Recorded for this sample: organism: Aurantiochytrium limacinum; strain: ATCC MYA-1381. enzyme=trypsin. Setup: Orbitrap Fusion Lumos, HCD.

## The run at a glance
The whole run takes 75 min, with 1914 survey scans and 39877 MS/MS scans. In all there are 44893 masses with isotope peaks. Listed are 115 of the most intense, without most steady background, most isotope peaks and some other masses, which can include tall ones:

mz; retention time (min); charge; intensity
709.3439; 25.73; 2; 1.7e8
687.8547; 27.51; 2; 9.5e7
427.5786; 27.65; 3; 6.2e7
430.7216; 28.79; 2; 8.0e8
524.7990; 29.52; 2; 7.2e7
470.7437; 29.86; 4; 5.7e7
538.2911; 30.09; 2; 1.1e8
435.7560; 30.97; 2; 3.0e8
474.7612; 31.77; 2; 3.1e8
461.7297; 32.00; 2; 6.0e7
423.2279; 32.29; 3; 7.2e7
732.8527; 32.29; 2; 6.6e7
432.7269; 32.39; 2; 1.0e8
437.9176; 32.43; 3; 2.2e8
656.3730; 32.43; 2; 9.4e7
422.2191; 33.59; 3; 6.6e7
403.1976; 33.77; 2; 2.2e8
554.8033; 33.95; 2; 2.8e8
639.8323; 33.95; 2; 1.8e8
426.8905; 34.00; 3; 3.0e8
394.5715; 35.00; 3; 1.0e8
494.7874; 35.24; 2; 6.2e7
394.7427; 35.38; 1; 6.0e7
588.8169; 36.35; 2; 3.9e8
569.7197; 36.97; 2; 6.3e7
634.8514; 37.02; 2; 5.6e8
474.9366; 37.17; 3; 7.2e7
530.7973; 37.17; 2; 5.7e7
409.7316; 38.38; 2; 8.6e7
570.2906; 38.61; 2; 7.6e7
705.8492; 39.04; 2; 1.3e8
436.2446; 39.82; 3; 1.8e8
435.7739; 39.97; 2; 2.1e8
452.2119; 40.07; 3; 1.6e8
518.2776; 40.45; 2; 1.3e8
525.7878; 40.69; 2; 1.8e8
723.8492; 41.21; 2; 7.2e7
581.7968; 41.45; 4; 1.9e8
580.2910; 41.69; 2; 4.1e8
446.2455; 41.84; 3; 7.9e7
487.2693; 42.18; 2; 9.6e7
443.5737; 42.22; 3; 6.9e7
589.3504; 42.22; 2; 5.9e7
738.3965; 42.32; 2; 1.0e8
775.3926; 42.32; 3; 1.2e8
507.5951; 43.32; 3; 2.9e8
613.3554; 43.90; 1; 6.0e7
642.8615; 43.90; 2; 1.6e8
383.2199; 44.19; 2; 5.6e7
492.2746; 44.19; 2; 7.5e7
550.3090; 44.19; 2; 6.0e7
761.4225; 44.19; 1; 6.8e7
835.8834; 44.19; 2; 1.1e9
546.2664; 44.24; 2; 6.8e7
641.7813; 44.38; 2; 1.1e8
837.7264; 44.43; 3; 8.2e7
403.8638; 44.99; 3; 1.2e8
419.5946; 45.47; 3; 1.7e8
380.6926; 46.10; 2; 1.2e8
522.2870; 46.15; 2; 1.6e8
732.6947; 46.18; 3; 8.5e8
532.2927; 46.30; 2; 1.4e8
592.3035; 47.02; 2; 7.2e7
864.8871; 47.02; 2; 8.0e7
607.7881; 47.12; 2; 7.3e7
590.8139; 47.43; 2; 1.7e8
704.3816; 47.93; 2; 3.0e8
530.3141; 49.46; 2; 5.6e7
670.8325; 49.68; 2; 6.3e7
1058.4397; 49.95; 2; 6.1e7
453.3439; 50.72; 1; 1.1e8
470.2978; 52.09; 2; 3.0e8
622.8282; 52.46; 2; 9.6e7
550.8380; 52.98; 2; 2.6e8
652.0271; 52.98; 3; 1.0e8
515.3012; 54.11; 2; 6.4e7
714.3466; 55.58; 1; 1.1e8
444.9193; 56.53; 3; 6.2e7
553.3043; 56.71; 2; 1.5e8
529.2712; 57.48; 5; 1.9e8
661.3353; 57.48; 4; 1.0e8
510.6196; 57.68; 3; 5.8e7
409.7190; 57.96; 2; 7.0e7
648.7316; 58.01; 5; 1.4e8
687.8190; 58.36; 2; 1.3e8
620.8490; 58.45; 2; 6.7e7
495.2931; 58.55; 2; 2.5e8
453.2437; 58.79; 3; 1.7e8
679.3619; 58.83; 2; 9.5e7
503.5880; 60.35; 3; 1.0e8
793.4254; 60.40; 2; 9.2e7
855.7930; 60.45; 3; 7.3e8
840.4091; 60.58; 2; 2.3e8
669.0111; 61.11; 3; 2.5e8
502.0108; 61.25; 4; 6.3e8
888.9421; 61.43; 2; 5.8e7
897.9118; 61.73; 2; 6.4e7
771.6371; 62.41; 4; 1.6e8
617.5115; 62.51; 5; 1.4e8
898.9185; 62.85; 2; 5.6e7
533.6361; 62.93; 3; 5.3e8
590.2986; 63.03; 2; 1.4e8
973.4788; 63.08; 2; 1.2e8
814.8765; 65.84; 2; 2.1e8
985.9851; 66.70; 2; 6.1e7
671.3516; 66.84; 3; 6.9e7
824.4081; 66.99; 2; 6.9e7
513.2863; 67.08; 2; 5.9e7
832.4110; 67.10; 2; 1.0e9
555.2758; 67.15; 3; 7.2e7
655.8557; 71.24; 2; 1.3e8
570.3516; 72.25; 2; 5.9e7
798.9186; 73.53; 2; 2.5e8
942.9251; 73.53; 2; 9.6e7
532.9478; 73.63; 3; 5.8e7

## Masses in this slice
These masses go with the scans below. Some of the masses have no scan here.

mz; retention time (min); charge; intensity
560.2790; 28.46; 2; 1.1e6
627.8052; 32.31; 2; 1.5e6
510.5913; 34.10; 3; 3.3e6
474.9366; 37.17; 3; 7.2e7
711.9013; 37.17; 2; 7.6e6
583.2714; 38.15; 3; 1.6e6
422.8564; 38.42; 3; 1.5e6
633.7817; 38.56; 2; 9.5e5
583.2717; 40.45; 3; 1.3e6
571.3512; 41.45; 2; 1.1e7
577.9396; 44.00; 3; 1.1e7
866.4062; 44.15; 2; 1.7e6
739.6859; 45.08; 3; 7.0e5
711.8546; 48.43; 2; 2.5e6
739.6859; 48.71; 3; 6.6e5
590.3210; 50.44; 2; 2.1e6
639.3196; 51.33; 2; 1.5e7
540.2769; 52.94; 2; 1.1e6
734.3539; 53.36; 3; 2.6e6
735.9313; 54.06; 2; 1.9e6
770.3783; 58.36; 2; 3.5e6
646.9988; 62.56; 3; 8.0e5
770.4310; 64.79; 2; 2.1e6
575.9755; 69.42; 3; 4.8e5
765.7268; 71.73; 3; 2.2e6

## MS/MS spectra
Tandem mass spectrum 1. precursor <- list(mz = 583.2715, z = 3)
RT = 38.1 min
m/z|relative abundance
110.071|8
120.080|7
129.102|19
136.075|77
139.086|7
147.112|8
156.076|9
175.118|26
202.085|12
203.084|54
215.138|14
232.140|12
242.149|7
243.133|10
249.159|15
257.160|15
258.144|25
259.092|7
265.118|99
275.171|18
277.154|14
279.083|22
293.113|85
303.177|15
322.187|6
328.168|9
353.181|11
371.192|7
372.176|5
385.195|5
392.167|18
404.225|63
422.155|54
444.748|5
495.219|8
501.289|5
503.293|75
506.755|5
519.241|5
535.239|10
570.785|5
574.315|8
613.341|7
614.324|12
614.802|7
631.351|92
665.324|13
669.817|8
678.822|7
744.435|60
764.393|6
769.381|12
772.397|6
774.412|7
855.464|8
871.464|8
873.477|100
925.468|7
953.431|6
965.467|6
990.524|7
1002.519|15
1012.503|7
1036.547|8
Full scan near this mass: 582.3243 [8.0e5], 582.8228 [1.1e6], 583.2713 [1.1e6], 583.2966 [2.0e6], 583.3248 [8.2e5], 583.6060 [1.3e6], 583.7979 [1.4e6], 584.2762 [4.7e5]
Best match: MM(ox)IESGASGVHLEDQK (about even); or M(ox)MIESGASGVHLEDQK (about even)
Ion assignments (first sequence): y1 = 147.112, y2 = 275.171, y4 = 519.241, y6 = 769.381, y6^2 = 385.195, y8 = 925.468, y9 = 1012.503, y9^2 = 506.755, y11^2 = 570.785, y13^2 = 678.822, b2 = 279.083, b3 = 392.167, y1-18 = 129.102, y2-18 = 257.160, y2-17 = 258.144, y13-18^2 = 669.817, b3-64 = 328.168, H immonium = 110.071

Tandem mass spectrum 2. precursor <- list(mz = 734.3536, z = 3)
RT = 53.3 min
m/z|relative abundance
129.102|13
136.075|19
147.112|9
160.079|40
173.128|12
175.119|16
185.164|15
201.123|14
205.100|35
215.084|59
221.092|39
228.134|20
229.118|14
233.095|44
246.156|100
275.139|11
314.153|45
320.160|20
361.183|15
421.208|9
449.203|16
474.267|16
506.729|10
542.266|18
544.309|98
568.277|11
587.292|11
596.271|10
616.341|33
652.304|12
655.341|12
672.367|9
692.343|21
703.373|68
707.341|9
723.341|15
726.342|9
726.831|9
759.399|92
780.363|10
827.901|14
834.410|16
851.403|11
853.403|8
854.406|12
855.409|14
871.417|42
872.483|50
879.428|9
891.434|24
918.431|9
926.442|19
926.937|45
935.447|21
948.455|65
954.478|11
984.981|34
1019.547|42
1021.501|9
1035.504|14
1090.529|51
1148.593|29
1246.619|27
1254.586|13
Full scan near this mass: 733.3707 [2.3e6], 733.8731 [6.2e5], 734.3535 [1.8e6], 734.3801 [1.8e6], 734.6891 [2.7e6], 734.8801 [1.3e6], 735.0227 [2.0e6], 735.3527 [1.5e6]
Best match: MTVQSAAEHGVAAGGMSAALDAR (almost certain)
Ion assignments: y1 = 175.119, y2 = 246.156, y3 = 361.183, y4 = 474.267, y6 = 616.341, y7 = 703.373, y8 = 834.410, y9 = 891.434, y10 = 948.455, y12 = 1090.529, y14 = 1246.619, y15^2 = 692.343, y18^2 = 827.901, y19^2 = 871.417, y20^2 = 935.447, y21^2 = 984.981, y22^2 = 1035.504, b2 = 233.095, b10^2 = 506.729, y20-18^2 = 926.442, y20-17^2 = 926.937, b2-18 = 215.084, b3-18 = 314.153, a2 = 205.100, int(TV-28) = 173.128, int(TV) = 201.123, int(VQ) = 228.134, int(LD) = 229.118

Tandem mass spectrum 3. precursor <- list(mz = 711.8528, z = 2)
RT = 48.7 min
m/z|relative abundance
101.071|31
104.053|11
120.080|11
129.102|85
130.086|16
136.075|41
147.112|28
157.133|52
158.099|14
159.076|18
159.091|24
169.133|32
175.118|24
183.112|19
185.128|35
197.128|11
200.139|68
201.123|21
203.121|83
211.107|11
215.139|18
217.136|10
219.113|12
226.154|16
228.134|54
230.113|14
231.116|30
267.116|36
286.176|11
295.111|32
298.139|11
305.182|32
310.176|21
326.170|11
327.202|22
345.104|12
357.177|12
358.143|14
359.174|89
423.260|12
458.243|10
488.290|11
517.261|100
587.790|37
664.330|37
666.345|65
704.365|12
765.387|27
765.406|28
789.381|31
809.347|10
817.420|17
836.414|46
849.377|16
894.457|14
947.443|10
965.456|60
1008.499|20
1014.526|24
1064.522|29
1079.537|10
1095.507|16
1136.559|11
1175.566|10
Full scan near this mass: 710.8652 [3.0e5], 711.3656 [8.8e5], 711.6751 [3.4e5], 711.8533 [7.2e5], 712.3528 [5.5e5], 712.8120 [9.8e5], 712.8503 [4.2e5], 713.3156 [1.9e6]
Best match: MVQVEATFPDGTK (almost certain)
Ion assignments: y1 = 147.112, y3 = 305.182, y5 = 517.261, y6 = 664.330, y8 = 836.414, y9 = 965.456, y10 = 1064.522, b2 = 231.116, b3 = 359.174, b4 = 458.243, y1-18 = 129.102, y1-17 = 130.086, y9-18 = 947.443, y11-17 = 1175.566, y11-18^2 = 587.790, a2 = 203.121, int(VQV) = 327.202, int(QVE) = 357.177, Q immonium = 101.071, M immonium = 104.053, F immonium = 120.080

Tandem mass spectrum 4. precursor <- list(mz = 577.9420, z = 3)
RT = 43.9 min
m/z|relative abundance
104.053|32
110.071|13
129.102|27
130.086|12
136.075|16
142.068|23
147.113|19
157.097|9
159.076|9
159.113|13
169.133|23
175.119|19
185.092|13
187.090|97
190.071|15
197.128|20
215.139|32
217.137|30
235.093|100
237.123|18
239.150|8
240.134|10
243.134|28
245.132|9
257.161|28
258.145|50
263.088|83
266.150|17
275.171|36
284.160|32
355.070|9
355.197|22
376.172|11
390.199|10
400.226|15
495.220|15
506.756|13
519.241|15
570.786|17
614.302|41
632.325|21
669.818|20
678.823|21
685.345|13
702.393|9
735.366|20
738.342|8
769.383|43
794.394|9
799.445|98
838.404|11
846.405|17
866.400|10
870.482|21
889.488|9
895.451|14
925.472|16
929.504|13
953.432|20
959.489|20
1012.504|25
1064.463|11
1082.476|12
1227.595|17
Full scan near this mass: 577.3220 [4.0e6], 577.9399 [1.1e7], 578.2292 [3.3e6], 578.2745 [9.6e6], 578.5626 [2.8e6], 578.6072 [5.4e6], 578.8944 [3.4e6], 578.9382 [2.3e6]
Best match: MMIESGASGVHLEDQK (almost certain)
Ion assignments: y1 = 147.113, y2 = 275.171, y3 = 390.199, y4 = 519.241, y5 = 632.325, y6 = 769.383, y8 = 925.472, y9 = 1012.504, y9^2 = 506.756, y11^2 = 570.786, y12 = 1227.595, y12^2 = 614.302, y13^2 = 678.823, y14^2 = 735.366, b2 = 263.088, b3 = 376.172, y1-18 = 129.102, y1-17 = 130.086, y2-18 = 257.161, y2-17 = 258.145, y3-17^2 = 187.090, y13-18^2 = 669.818, b11-18 = 1082.476, a2 = 235.093, parent^2 = 866.400, int(GV) = 157.097, int(AS) = 159.076, int(IE-28) = 215.139, int(MI-28) = 217.137, int(IE) = 243.134, int(MI) = 245.132, int(HLED) = 495.220, M immonium = 104.053, H immonium = 110.071

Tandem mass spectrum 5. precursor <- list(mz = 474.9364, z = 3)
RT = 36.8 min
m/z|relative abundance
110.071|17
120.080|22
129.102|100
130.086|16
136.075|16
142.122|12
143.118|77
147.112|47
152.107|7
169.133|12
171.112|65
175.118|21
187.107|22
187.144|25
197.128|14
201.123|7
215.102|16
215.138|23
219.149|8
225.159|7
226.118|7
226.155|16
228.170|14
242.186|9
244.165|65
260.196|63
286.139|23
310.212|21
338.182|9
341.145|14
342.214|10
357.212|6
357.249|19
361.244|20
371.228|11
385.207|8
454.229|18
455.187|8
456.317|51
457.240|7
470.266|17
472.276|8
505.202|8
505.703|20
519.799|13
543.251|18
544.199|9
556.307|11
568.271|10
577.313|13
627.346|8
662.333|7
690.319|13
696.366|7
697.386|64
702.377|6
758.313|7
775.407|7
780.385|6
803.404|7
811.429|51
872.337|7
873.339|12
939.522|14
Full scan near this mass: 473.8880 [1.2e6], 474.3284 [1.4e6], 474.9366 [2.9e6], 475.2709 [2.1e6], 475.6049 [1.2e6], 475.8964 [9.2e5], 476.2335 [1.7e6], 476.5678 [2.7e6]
Best match: VAVDVKNPQDLPK (almost certain)
Ion assignments: y1 = 147.112, y2 = 244.165, y3 = 357.249, y4 = 472.276, y6 = 697.386, y7 = 811.429, y8 = 939.522, y8^2 = 470.266, y9^2 = 519.799, y10^2 = 577.313, b2 = 171.112, b4 = 385.207, y1-18 = 129.102, y1-17 = 130.086, y2-18 = 226.155, a2 = 143.118, a3 = 242.186, a4 = 357.212, int(AVD) = 286.139, int(PQD) = 341.145, int(VKN) = 342.214, int(PQDL) = 454.229, int(NPQD) = 455.187, int(DVKN) = 457.240

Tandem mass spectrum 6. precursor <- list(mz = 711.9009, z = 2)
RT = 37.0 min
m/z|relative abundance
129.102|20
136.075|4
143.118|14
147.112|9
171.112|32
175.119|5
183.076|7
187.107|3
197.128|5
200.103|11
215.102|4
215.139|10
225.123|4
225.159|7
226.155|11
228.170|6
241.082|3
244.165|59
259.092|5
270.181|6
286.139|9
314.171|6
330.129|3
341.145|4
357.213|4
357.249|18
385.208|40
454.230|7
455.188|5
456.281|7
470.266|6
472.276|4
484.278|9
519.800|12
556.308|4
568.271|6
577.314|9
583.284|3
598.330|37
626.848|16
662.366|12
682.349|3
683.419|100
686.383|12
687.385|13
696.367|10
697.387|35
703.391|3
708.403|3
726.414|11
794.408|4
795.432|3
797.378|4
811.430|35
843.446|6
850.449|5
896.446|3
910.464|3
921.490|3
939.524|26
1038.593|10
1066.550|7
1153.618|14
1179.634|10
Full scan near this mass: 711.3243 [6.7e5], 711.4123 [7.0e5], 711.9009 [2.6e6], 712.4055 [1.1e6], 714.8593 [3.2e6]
The same neutral mass as scan 5, in a different charge state and at about the same time. Recurring here: that scan's y3, y4, y6, y7, y8, y8^2, y9^2 and y10^2.
Best match: VAVDVKNPQDLPK (almost certain)
Ion assignments: y1 = 147.112, y2 = 244.165, y3 = 357.249, y4 = 472.276, y6 = 697.387, y7 = 811.430, y8 = 939.524, y8^2 = 470.266, y9 = 1038.593, y9^2 = 519.800, y10 = 1153.618, y10^2 = 577.314, y11^2 = 626.848, y12^2 = 662.366, b2 = 171.112, b3 = 270.181, b4 = 385.208, b5 = 484.278, b7 = 726.414, b10 = 1066.550, b11 = 1179.634, y1-18 = 129.102, y2-18 = 226.155, y7-17 = 794.408, b7-18 = 708.403, a2 = 143.118, a4 = 357.213, a5 = 456.281, parent-17^2 = 703.391, int(VD-28) = 187.107, int(VD) = 215.102, int(VK) = 228.170, int(AVD) = 286.139, int(VDV) = 314.171, int(PQD) = 341.145, int(PQDL) = 454.230, int(NPQD) = 455.188

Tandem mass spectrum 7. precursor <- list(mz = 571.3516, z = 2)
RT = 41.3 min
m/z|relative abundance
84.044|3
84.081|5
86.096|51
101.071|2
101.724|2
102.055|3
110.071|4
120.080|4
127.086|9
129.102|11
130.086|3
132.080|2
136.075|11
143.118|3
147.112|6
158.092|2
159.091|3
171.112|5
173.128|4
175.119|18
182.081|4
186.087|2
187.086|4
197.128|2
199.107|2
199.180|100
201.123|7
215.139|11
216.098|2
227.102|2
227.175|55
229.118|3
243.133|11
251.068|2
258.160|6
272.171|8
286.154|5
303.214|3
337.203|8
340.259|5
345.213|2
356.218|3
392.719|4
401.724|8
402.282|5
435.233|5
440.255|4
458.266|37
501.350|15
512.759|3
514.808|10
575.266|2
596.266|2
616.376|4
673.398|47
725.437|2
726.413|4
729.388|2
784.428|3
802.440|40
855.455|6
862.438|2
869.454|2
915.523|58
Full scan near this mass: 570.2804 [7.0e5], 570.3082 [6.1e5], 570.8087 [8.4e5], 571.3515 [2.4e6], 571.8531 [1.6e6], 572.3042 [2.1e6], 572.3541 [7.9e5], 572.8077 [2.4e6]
Best match: LILEGDVVKR (almost certain)
Ion assignments: y1 = 175.119, y2 = 303.214, y3 = 402.282, y4 = 501.350, y5 = 616.376, y6 = 673.398, y6^2 = 337.203, y7 = 802.440, y7^2 = 401.724, y8 = 915.523, y8^2 = 458.266, y9^2 = 514.808, b2 = 227.175, b3 = 340.259, y1-17 = 158.092, y7-18 = 784.428, y7-18^2 = 392.719, a2 = 199.180, int(LE-28) = 215.139, int(LE) = 243.133, int(ILE) = 356.218, E-18 immonium = 84.044, K-17 immonium = 84.081, L/I immonium = 86.096, E immonium = 102.055

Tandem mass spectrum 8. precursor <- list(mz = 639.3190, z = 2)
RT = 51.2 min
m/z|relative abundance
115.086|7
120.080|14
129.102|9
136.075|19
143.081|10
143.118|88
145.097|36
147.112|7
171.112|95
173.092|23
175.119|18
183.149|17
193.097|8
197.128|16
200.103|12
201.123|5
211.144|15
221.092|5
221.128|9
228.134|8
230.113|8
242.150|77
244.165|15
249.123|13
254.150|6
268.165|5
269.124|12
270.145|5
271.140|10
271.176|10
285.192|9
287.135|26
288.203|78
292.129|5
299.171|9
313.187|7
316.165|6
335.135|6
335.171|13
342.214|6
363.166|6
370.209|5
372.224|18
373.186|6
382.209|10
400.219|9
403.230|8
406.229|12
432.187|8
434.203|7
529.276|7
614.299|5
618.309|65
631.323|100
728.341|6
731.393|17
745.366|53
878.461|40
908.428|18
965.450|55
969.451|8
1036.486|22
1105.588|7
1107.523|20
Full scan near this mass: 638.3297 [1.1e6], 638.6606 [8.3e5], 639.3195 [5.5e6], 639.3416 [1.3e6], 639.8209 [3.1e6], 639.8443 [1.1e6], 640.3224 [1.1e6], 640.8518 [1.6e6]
Best match: AVAAGYNPMDLR (almost certain)
Ion assignments: y1 = 175.119, y2 = 288.203, y3 = 403.230, y5 = 631.323, y6 = 745.366, y6^2 = 373.186, y7 = 908.428, y8 = 965.450, y9 = 1036.486, y10 = 1107.523, b2 = 171.112, b3 = 242.150, b4 = 313.187, b5 = 370.209, y2-17 = 271.176, y5-17 = 614.299, y6-17 = 728.341, a2 = 143.118, a4 = 285.192, a5 = 342.214, int(AA-28) = 115.086, int(AA) = 143.081, int(GY-28) = 193.097, int(AAG) = 200.103, int(GY) = 221.092, int(AGY) = 292.129, int(VAAG) = 299.171, int(GYN) = 335.135, int(AAGY) = 363.166, int(GYNP) = 432.187, Y immonium = 136.075

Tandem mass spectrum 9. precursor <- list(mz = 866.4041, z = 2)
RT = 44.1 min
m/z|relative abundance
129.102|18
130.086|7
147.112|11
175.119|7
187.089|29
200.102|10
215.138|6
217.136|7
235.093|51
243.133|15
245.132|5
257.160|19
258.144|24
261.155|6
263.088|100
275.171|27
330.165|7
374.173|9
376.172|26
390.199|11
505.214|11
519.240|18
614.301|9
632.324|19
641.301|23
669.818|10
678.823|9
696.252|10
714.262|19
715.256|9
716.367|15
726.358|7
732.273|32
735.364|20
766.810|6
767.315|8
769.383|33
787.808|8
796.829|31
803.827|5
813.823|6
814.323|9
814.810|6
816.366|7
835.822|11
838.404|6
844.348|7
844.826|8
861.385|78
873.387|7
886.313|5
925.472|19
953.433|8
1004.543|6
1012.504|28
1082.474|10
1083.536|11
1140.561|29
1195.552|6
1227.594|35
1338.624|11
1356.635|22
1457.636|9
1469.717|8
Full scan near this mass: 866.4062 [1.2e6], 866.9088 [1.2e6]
The same neutral mass as scan 4, in a different charge state and at about the same time. Shared peaks include scan 4's y5, y6, y8, y9, y12, y12^2, y13^2 and y14^2.
Best match: MMIESGASGVHLEDQK (almost certain)
Ion assignments: y1 = 147.112, y2 = 275.171, y3 = 390.199, y4 = 519.240, y5 = 632.324, y6 = 769.383, y8 = 925.472, y9 = 1012.504, y10 = 1083.536, y11 = 1140.561, y12 = 1227.594, y12^2 = 614.301, y13 = 1356.635, y13^2 = 678.823, y14 = 1469.717, y14^2 = 735.364, b2 = 263.088, b3 = 376.172, b4 = 505.214, b14 = 1457.636, y1-18 = 129.102, y1-17 = 130.086, y2-18 = 257.160, y2-17 = 258.144, y13-18 = 1338.624, y13-18^2 = 669.818, y14-18^2 = 726.358, b11-18 = 1082.474, b12-18 = 1195.552, a2 = 235.093, int(IE-28) = 215.138, int(MI-28) = 217.136, int(IE) = 243.133, int(MI) = 245.132, int(IES) = 330.165, int(MIE) = 374.173

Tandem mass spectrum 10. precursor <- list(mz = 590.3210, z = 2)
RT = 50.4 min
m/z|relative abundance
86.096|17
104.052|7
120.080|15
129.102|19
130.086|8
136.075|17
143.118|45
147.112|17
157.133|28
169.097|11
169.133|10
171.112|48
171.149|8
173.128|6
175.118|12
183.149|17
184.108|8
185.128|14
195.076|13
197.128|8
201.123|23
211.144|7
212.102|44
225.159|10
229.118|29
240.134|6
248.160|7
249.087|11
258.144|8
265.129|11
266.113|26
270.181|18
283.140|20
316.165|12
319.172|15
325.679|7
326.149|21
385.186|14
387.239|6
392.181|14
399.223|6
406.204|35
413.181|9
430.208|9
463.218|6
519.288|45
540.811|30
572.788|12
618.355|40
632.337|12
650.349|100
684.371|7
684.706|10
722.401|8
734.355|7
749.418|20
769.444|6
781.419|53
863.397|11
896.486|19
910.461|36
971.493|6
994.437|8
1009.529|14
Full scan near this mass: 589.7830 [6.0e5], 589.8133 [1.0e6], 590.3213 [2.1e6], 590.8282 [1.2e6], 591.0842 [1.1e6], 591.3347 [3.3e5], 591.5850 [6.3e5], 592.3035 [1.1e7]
Best match: not identified

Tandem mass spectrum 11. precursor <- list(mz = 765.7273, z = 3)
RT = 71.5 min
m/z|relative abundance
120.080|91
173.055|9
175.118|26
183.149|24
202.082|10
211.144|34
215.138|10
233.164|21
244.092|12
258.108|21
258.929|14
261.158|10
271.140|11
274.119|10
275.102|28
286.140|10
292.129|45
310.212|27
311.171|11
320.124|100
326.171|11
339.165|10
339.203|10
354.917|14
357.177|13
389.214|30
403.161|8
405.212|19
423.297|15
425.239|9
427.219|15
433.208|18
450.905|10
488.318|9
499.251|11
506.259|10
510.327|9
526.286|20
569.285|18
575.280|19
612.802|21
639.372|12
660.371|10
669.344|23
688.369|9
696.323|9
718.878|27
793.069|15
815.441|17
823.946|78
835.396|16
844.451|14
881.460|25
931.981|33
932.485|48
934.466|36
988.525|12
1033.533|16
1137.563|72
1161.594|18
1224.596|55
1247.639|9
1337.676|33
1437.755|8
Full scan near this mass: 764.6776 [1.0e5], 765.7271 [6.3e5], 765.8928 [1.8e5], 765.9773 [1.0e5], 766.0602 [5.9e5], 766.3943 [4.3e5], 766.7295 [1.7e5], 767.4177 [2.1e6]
Best match: N(deam)GFITDPIVLSPNHTIADVDR (highly likely)
Ion assignments: y1 = 175.118, y3 = 389.214, y5 = 575.280, y6 = 688.369, y10 = 1137.563, y10^2 = 569.285, y11 = 1224.596, y11^2 = 612.802, y12 = 1337.676, y12^2 = 669.344, y13^2 = 718.878, y15^2 = 823.946, y16^2 = 881.460, y17^2 = 931.981, y18^2 = 988.525, b2 = 173.055, b3 = 320.124, b4 = 433.208, a3 = 292.129, a4 = 405.212, int(PI-28) = 183.149, int(PI) = 211.144, int(IT) = 215.138, int(FI-28) = 233.164, int(FI) = 261.158, int(ADV) = 286.140, int(PIV) = 310.212, int(DPI) = 326.171, int(PIVL) = 423.297, int(DPIV) = 425.239, int(ITDP) = 427.219, int(PIVLS) = 510.327, F immonium = 120.080, y17^2+i = 932.485

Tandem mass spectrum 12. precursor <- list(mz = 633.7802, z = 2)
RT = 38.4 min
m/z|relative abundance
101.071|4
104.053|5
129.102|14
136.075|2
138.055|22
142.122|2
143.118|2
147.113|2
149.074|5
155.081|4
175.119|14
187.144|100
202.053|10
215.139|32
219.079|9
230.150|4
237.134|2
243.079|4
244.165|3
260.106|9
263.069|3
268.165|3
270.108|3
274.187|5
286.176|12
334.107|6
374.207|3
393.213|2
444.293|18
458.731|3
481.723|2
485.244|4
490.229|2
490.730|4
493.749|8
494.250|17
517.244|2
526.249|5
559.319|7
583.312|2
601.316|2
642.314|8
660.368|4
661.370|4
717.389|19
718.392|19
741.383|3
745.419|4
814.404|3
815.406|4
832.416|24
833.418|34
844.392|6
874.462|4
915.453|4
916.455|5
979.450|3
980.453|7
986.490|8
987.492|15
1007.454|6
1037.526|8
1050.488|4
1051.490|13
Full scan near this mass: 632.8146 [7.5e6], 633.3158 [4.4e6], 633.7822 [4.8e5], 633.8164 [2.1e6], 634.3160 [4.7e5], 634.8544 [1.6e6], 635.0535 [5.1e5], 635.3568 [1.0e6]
Best match: MQYCVGCAVHR (highly likely)
Ion assignments: y1 = 175.119, y6 = 642.314, y7 = 741.383, y8 = 844.392, y9 = 1007.454, b2 = 260.106, b2-17 = 243.079, Q immonium = 101.071, M immonium = 104.053, Y immonium = 136.075

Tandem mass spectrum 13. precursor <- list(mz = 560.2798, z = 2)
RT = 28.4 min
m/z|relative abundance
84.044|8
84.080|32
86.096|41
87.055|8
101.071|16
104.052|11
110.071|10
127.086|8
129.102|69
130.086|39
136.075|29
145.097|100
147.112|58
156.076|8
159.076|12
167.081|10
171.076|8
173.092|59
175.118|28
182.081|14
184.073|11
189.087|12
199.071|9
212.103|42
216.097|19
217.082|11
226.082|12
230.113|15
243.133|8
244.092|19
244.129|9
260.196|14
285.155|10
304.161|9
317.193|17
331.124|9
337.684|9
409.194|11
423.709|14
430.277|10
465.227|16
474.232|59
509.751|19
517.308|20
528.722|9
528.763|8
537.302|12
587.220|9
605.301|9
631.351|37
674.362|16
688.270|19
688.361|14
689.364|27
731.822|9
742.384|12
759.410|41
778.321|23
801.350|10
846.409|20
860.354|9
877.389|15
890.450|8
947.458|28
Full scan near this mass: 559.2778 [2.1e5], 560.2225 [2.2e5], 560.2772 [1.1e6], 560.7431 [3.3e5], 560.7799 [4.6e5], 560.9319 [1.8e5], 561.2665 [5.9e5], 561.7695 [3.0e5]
Best match: TATGDHNYIK (highly likely)
Ion assignments: y1 = 147.112, y2 = 260.196, y4 = 537.302, y5 = 674.362, y5^2 = 337.684, y7 = 846.409, y7^2 = 423.709, y8 = 947.458, y8^2 = 474.232, y9^2 = 509.751, b2 = 173.092, b8 = 860.354, y1-18 = 129.102, y1-17 = 130.086, y8-18^2 = 465.227, a2 = 145.097, int(TG) = 159.076, int(ATG-18) = 212.103, int(ATG) = 230.113, K-17 immonium = 84.080, L/I immonium = 86.096, N immonium = 87.055, H immonium = 110.071, Y immonium = 136.075

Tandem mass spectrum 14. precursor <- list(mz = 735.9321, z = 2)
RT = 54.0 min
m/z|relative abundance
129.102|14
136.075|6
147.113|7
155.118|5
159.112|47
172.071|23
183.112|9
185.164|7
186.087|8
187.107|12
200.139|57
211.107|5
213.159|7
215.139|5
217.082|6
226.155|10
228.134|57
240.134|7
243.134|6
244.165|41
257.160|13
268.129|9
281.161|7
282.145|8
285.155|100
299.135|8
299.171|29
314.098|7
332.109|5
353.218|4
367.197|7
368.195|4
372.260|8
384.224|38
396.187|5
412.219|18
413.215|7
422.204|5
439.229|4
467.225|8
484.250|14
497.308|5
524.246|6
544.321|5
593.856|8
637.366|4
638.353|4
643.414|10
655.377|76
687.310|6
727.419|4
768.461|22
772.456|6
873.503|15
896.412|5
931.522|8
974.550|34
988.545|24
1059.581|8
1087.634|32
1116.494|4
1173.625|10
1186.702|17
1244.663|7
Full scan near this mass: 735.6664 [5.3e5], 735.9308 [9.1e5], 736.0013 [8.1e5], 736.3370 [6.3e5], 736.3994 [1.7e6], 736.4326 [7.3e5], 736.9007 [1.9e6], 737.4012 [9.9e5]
Best match: NGLVLTTEGTLKPK (almost certain)
Ion assignments: y1 = 147.113, y2 = 244.165, y3 = 372.260, y6 = 643.414, y7 = 772.456, y8 = 873.503, y9 = 974.550, y10 = 1087.634, y10^2 = 544.321, y11 = 1186.702, y11^2 = 593.856, b2 = 172.071, b3 = 285.155, b4 = 384.224, b5 = 497.308, y1-18 = 129.102, y2-18 = 226.155, b3-17 = 268.129, b4-17 = 367.197, a3 = 257.160, parent-17^2 = 727.419

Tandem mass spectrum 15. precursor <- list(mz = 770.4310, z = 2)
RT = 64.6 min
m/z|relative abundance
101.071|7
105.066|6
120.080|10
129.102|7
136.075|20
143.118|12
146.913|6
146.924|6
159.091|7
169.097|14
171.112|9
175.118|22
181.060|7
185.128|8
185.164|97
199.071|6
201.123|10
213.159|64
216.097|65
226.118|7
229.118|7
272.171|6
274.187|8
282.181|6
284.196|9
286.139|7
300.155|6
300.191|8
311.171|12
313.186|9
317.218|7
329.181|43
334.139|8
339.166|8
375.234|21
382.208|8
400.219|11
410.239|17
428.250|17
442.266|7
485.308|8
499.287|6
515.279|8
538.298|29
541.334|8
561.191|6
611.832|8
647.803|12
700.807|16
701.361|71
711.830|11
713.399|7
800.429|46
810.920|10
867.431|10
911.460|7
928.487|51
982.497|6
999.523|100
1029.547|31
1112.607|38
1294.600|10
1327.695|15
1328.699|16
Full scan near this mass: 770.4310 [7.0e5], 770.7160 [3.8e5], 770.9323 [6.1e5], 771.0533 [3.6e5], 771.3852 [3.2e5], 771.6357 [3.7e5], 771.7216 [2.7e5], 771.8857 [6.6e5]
Best match: no peptide assigned

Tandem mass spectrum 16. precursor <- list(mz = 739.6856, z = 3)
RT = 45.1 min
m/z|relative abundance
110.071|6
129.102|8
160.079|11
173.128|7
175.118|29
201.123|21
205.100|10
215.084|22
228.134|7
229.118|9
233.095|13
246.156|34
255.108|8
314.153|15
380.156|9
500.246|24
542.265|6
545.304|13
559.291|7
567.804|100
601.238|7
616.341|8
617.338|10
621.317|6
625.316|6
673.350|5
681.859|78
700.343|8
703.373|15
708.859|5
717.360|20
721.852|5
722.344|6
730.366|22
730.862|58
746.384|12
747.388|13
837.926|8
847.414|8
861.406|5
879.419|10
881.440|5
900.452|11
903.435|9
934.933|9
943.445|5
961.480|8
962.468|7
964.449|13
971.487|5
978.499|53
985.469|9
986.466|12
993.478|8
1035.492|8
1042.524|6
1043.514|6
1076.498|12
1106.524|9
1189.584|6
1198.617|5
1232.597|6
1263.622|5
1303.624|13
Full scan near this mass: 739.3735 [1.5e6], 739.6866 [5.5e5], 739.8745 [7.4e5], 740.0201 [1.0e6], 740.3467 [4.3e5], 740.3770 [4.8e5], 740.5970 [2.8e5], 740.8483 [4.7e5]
Compared with scan 2, the neutral mass is about 16.00 Da heavier. The peaks in common include scan 2's b2, y1, y2, y6 and y7. Moved by the same mass, divided by the ion's charge: that scan's y10 to 964.449, y12 to 1106.524, y15^2 to 700.343, y19^2 to 879.419, y20^2 to 943.445.
Best match: MTVQSAAEHGVAAGGM(ox)SAALDAR (almost certain)
Ion assignments: y1 = 175.118, y2 = 246.156, y5 = 545.304, y6 = 616.341, y7 = 703.373, y10 = 964.449, y11 = 1035.492, y12 = 1106.524, y15^2 = 700.343, y19^2 = 879.419, y20^2 = 943.445, y22^2 = 1043.514, b2 = 233.095, y10-64 = 900.452, y11-64 = 971.487, y12-64 = 1042.524, y14-64 = 1198.617, y19-64^2 = 847.414, y20-17^2 = 934.933, b2-18 = 215.084, b3-18 = 314.153, a2 = 205.100, int(GVA) = 228.134, H immonium = 110.071

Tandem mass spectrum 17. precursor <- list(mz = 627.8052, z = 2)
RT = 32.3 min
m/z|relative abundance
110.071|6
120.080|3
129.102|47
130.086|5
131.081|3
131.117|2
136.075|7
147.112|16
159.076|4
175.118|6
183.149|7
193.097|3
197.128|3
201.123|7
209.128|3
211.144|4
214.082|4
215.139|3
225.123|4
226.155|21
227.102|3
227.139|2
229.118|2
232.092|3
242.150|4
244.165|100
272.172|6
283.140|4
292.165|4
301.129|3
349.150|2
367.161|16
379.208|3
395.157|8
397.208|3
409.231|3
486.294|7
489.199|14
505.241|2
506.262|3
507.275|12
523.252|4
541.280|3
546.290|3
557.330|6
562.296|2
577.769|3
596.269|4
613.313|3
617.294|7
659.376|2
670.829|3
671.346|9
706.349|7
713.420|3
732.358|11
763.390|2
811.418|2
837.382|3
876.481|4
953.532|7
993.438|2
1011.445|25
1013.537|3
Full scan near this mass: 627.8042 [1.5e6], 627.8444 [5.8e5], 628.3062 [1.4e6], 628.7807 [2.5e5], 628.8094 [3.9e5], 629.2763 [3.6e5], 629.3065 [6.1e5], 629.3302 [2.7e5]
Best match: no confident match

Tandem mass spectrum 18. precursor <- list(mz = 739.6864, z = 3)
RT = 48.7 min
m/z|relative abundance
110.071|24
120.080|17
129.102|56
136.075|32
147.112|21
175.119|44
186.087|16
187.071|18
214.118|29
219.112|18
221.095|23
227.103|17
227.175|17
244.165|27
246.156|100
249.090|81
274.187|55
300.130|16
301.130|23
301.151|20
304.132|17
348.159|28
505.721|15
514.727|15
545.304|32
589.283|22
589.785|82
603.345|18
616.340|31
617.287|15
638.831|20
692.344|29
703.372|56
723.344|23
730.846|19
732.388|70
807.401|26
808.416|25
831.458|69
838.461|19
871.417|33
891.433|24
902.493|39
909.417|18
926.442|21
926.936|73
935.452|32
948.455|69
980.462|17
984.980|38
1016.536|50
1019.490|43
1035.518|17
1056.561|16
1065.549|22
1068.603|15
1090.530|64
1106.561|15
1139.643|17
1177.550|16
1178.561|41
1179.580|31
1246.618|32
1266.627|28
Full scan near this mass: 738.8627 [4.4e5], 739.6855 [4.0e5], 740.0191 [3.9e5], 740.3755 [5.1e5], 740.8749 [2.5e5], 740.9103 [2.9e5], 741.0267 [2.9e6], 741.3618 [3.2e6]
Same precursor as scan 16, but 4 min later. A modification may sit on another residue here, which would move the fragments between the two sites. The peaks in common include that scan's y1, y2, y5, y6 and y7.
Best match: M(ox)TVQSAAEHGVAAGGMSAALDAR (almost certain)
Ion assignments: y1 = 175.119, y2 = 246.156, y5 = 545.304, y6 = 616.340, y7 = 703.372, y9 = 891.433, y10 = 948.455, y11 = 1019.490, y12 = 1090.530, y14 = 1246.618, y15^2 = 692.344, y19^2 = 871.417, y20^2 = 935.452, y21^2 = 984.980, b2 = 249.090, b3 = 348.159, b10^2 = 514.727, y20-18^2 = 926.442, y20-17^2 = 926.936, b10-18^2 = 505.721, a2 = 221.095, int(AGG) = 186.087, int(DA) = 187.071, H immonium = 110.071

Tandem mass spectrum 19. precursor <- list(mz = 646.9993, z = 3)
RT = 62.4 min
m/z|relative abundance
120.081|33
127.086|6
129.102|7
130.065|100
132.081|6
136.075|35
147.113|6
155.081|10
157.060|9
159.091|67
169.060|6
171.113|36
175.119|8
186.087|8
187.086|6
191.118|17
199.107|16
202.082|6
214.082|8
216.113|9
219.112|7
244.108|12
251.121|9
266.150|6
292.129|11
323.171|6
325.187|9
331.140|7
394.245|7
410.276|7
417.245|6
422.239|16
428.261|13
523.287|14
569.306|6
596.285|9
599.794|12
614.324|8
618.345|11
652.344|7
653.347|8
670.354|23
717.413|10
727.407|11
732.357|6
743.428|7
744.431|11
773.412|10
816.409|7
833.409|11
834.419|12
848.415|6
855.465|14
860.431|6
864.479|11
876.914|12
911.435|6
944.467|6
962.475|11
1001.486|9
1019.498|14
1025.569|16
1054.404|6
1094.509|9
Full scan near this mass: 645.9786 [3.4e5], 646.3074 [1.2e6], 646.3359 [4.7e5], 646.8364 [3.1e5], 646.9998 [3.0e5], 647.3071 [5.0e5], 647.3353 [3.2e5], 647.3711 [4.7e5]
Best match: AFAEQHNLYFVEASALK with an M+1 precursor (more likely than not)
Ion assignments: y1 = 147.113, y6 = 618.345, y7 = 717.413, y8 = 864.479, y15^2 = 860.431, b2 = 219.112, b8 = 911.435, y1-18 = 129.102, y14-17^2 = 816.409, a2 = 191.118, F immonium = 120.081, Y immonium = 136.075

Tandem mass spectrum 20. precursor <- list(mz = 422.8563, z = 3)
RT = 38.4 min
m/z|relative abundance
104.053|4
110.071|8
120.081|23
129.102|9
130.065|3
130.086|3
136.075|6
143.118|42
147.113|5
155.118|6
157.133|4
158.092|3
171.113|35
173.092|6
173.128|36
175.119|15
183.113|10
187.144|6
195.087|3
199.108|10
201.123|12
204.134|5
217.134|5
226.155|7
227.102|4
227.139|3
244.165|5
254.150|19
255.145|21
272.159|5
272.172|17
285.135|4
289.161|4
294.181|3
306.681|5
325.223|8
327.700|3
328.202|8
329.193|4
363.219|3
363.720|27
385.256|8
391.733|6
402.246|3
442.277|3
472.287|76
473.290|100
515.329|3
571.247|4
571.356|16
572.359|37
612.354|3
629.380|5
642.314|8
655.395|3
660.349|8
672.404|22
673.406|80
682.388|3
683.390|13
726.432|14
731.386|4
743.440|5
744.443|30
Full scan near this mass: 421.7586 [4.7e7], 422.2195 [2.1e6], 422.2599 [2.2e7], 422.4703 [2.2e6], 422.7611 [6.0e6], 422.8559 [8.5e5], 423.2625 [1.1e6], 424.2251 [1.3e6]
Best match: no peptide assigned

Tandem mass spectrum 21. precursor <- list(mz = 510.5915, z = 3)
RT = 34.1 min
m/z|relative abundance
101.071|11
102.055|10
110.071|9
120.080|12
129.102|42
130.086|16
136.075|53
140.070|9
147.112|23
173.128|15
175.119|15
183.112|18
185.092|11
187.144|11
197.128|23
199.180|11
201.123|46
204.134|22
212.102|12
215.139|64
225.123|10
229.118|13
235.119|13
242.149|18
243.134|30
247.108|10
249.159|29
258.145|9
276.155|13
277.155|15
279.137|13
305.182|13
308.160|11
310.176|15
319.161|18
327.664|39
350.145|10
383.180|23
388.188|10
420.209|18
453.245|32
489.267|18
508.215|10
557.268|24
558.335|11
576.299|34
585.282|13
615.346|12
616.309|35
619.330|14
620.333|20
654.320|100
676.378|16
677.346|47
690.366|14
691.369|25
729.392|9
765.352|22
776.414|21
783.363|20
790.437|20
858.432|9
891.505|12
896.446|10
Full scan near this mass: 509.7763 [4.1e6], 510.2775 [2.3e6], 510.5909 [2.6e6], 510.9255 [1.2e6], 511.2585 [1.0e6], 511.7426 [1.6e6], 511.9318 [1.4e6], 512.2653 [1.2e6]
Best match: no reliable match

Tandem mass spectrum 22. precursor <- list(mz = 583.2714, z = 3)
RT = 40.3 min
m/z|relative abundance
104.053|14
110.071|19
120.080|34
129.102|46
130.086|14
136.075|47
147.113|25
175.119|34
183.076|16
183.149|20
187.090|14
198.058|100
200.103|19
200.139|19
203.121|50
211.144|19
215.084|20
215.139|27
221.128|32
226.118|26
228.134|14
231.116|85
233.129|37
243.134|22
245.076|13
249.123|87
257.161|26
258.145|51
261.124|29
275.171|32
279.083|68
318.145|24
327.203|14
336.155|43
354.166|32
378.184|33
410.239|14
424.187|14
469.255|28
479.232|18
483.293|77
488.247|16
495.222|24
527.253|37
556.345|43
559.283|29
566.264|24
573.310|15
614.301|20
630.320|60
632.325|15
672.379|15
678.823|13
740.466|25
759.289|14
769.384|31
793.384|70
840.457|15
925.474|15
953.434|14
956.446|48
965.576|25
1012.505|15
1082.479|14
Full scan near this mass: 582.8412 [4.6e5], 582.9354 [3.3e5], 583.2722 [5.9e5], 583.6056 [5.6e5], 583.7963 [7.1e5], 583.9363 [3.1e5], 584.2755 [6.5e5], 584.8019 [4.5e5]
Compared with scan 4, this peptide measures about 15.99 Da heavier. Recurring here: that scan's y1, y2, y5, y6, y8, y9, y12^2 and y13^2. Moved by the same mass: scan 4's b2 to 279.083.
Best match: MM(ox)IESGASGVHLEDQK (about even); or M(ox)MIESGASGVHLEDQK (less likely)
Ion assignments (first sequence): y1 = 147.113, y2 = 275.171, y5 = 632.325, y6 = 769.384, y8 = 925.474, y9 = 1012.505, y12^2 = 614.301, y13^2 = 678.823, b2 = 279.083, y1-18 = 129.102, y1-17 = 130.086, y2-18 = 257.161, y2-17 = 258.145, y3-17^2 = 187.090, b2-64 = 215.084, M immonium = 104.053, H immonium = 110.071

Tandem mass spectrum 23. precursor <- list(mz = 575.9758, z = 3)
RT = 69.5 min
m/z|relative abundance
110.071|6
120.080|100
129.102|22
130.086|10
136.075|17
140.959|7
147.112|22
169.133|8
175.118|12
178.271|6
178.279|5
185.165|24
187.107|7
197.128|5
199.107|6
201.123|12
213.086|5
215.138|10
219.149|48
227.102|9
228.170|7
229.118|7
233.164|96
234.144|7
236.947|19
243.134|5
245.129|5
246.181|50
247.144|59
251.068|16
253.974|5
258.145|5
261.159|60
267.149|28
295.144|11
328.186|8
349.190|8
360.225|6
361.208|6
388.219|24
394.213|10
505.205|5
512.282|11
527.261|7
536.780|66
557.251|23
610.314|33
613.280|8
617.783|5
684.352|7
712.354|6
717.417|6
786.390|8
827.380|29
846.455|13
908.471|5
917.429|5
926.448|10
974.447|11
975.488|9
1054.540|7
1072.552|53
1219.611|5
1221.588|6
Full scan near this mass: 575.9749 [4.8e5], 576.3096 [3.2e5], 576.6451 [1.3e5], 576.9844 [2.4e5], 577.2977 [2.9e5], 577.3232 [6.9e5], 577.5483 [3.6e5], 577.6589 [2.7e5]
Best match: not identified

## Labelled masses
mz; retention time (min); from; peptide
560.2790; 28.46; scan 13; TATGDHNYIK
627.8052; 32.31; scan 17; no label
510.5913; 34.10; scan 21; no label
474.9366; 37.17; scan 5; VAVDVKNPQDLPK
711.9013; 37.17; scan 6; VAVDVKNPQDLPK
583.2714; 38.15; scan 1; MM(ox)IESGASGVHLEDQK (site uncertain)
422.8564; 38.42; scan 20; no label
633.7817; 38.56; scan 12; MQYCVGCAVHR
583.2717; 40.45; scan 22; MM(ox)IESGASGVHLEDQK (site uncertain)
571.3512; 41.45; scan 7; LILEGDVVKR
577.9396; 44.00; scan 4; MMIESGASGVHLEDQK
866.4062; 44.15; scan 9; MMIESGASGVHLEDQK
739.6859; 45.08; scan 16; MTVQSAAEHGVAAGGM(ox)SAALDAR
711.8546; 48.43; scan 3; MVQVEATFPDGTK
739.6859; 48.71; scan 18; M(ox)TVQSAAEHGVAAGGMSAALDAR
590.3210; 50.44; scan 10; no label
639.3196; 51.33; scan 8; AVAAGYNPMDLR
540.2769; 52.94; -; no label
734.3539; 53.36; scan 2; MTVQSAAEHGVAAGGMSAALDAR
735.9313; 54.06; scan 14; NGLVLTTEGTLKPK
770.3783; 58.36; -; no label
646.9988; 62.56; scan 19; AFAEQHNLYFVEASALK with an M+1 precursor (uncertain)
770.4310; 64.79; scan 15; no label
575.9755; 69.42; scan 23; no label
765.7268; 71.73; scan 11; N(deam)GFITDPIVLSPNHTIADVDR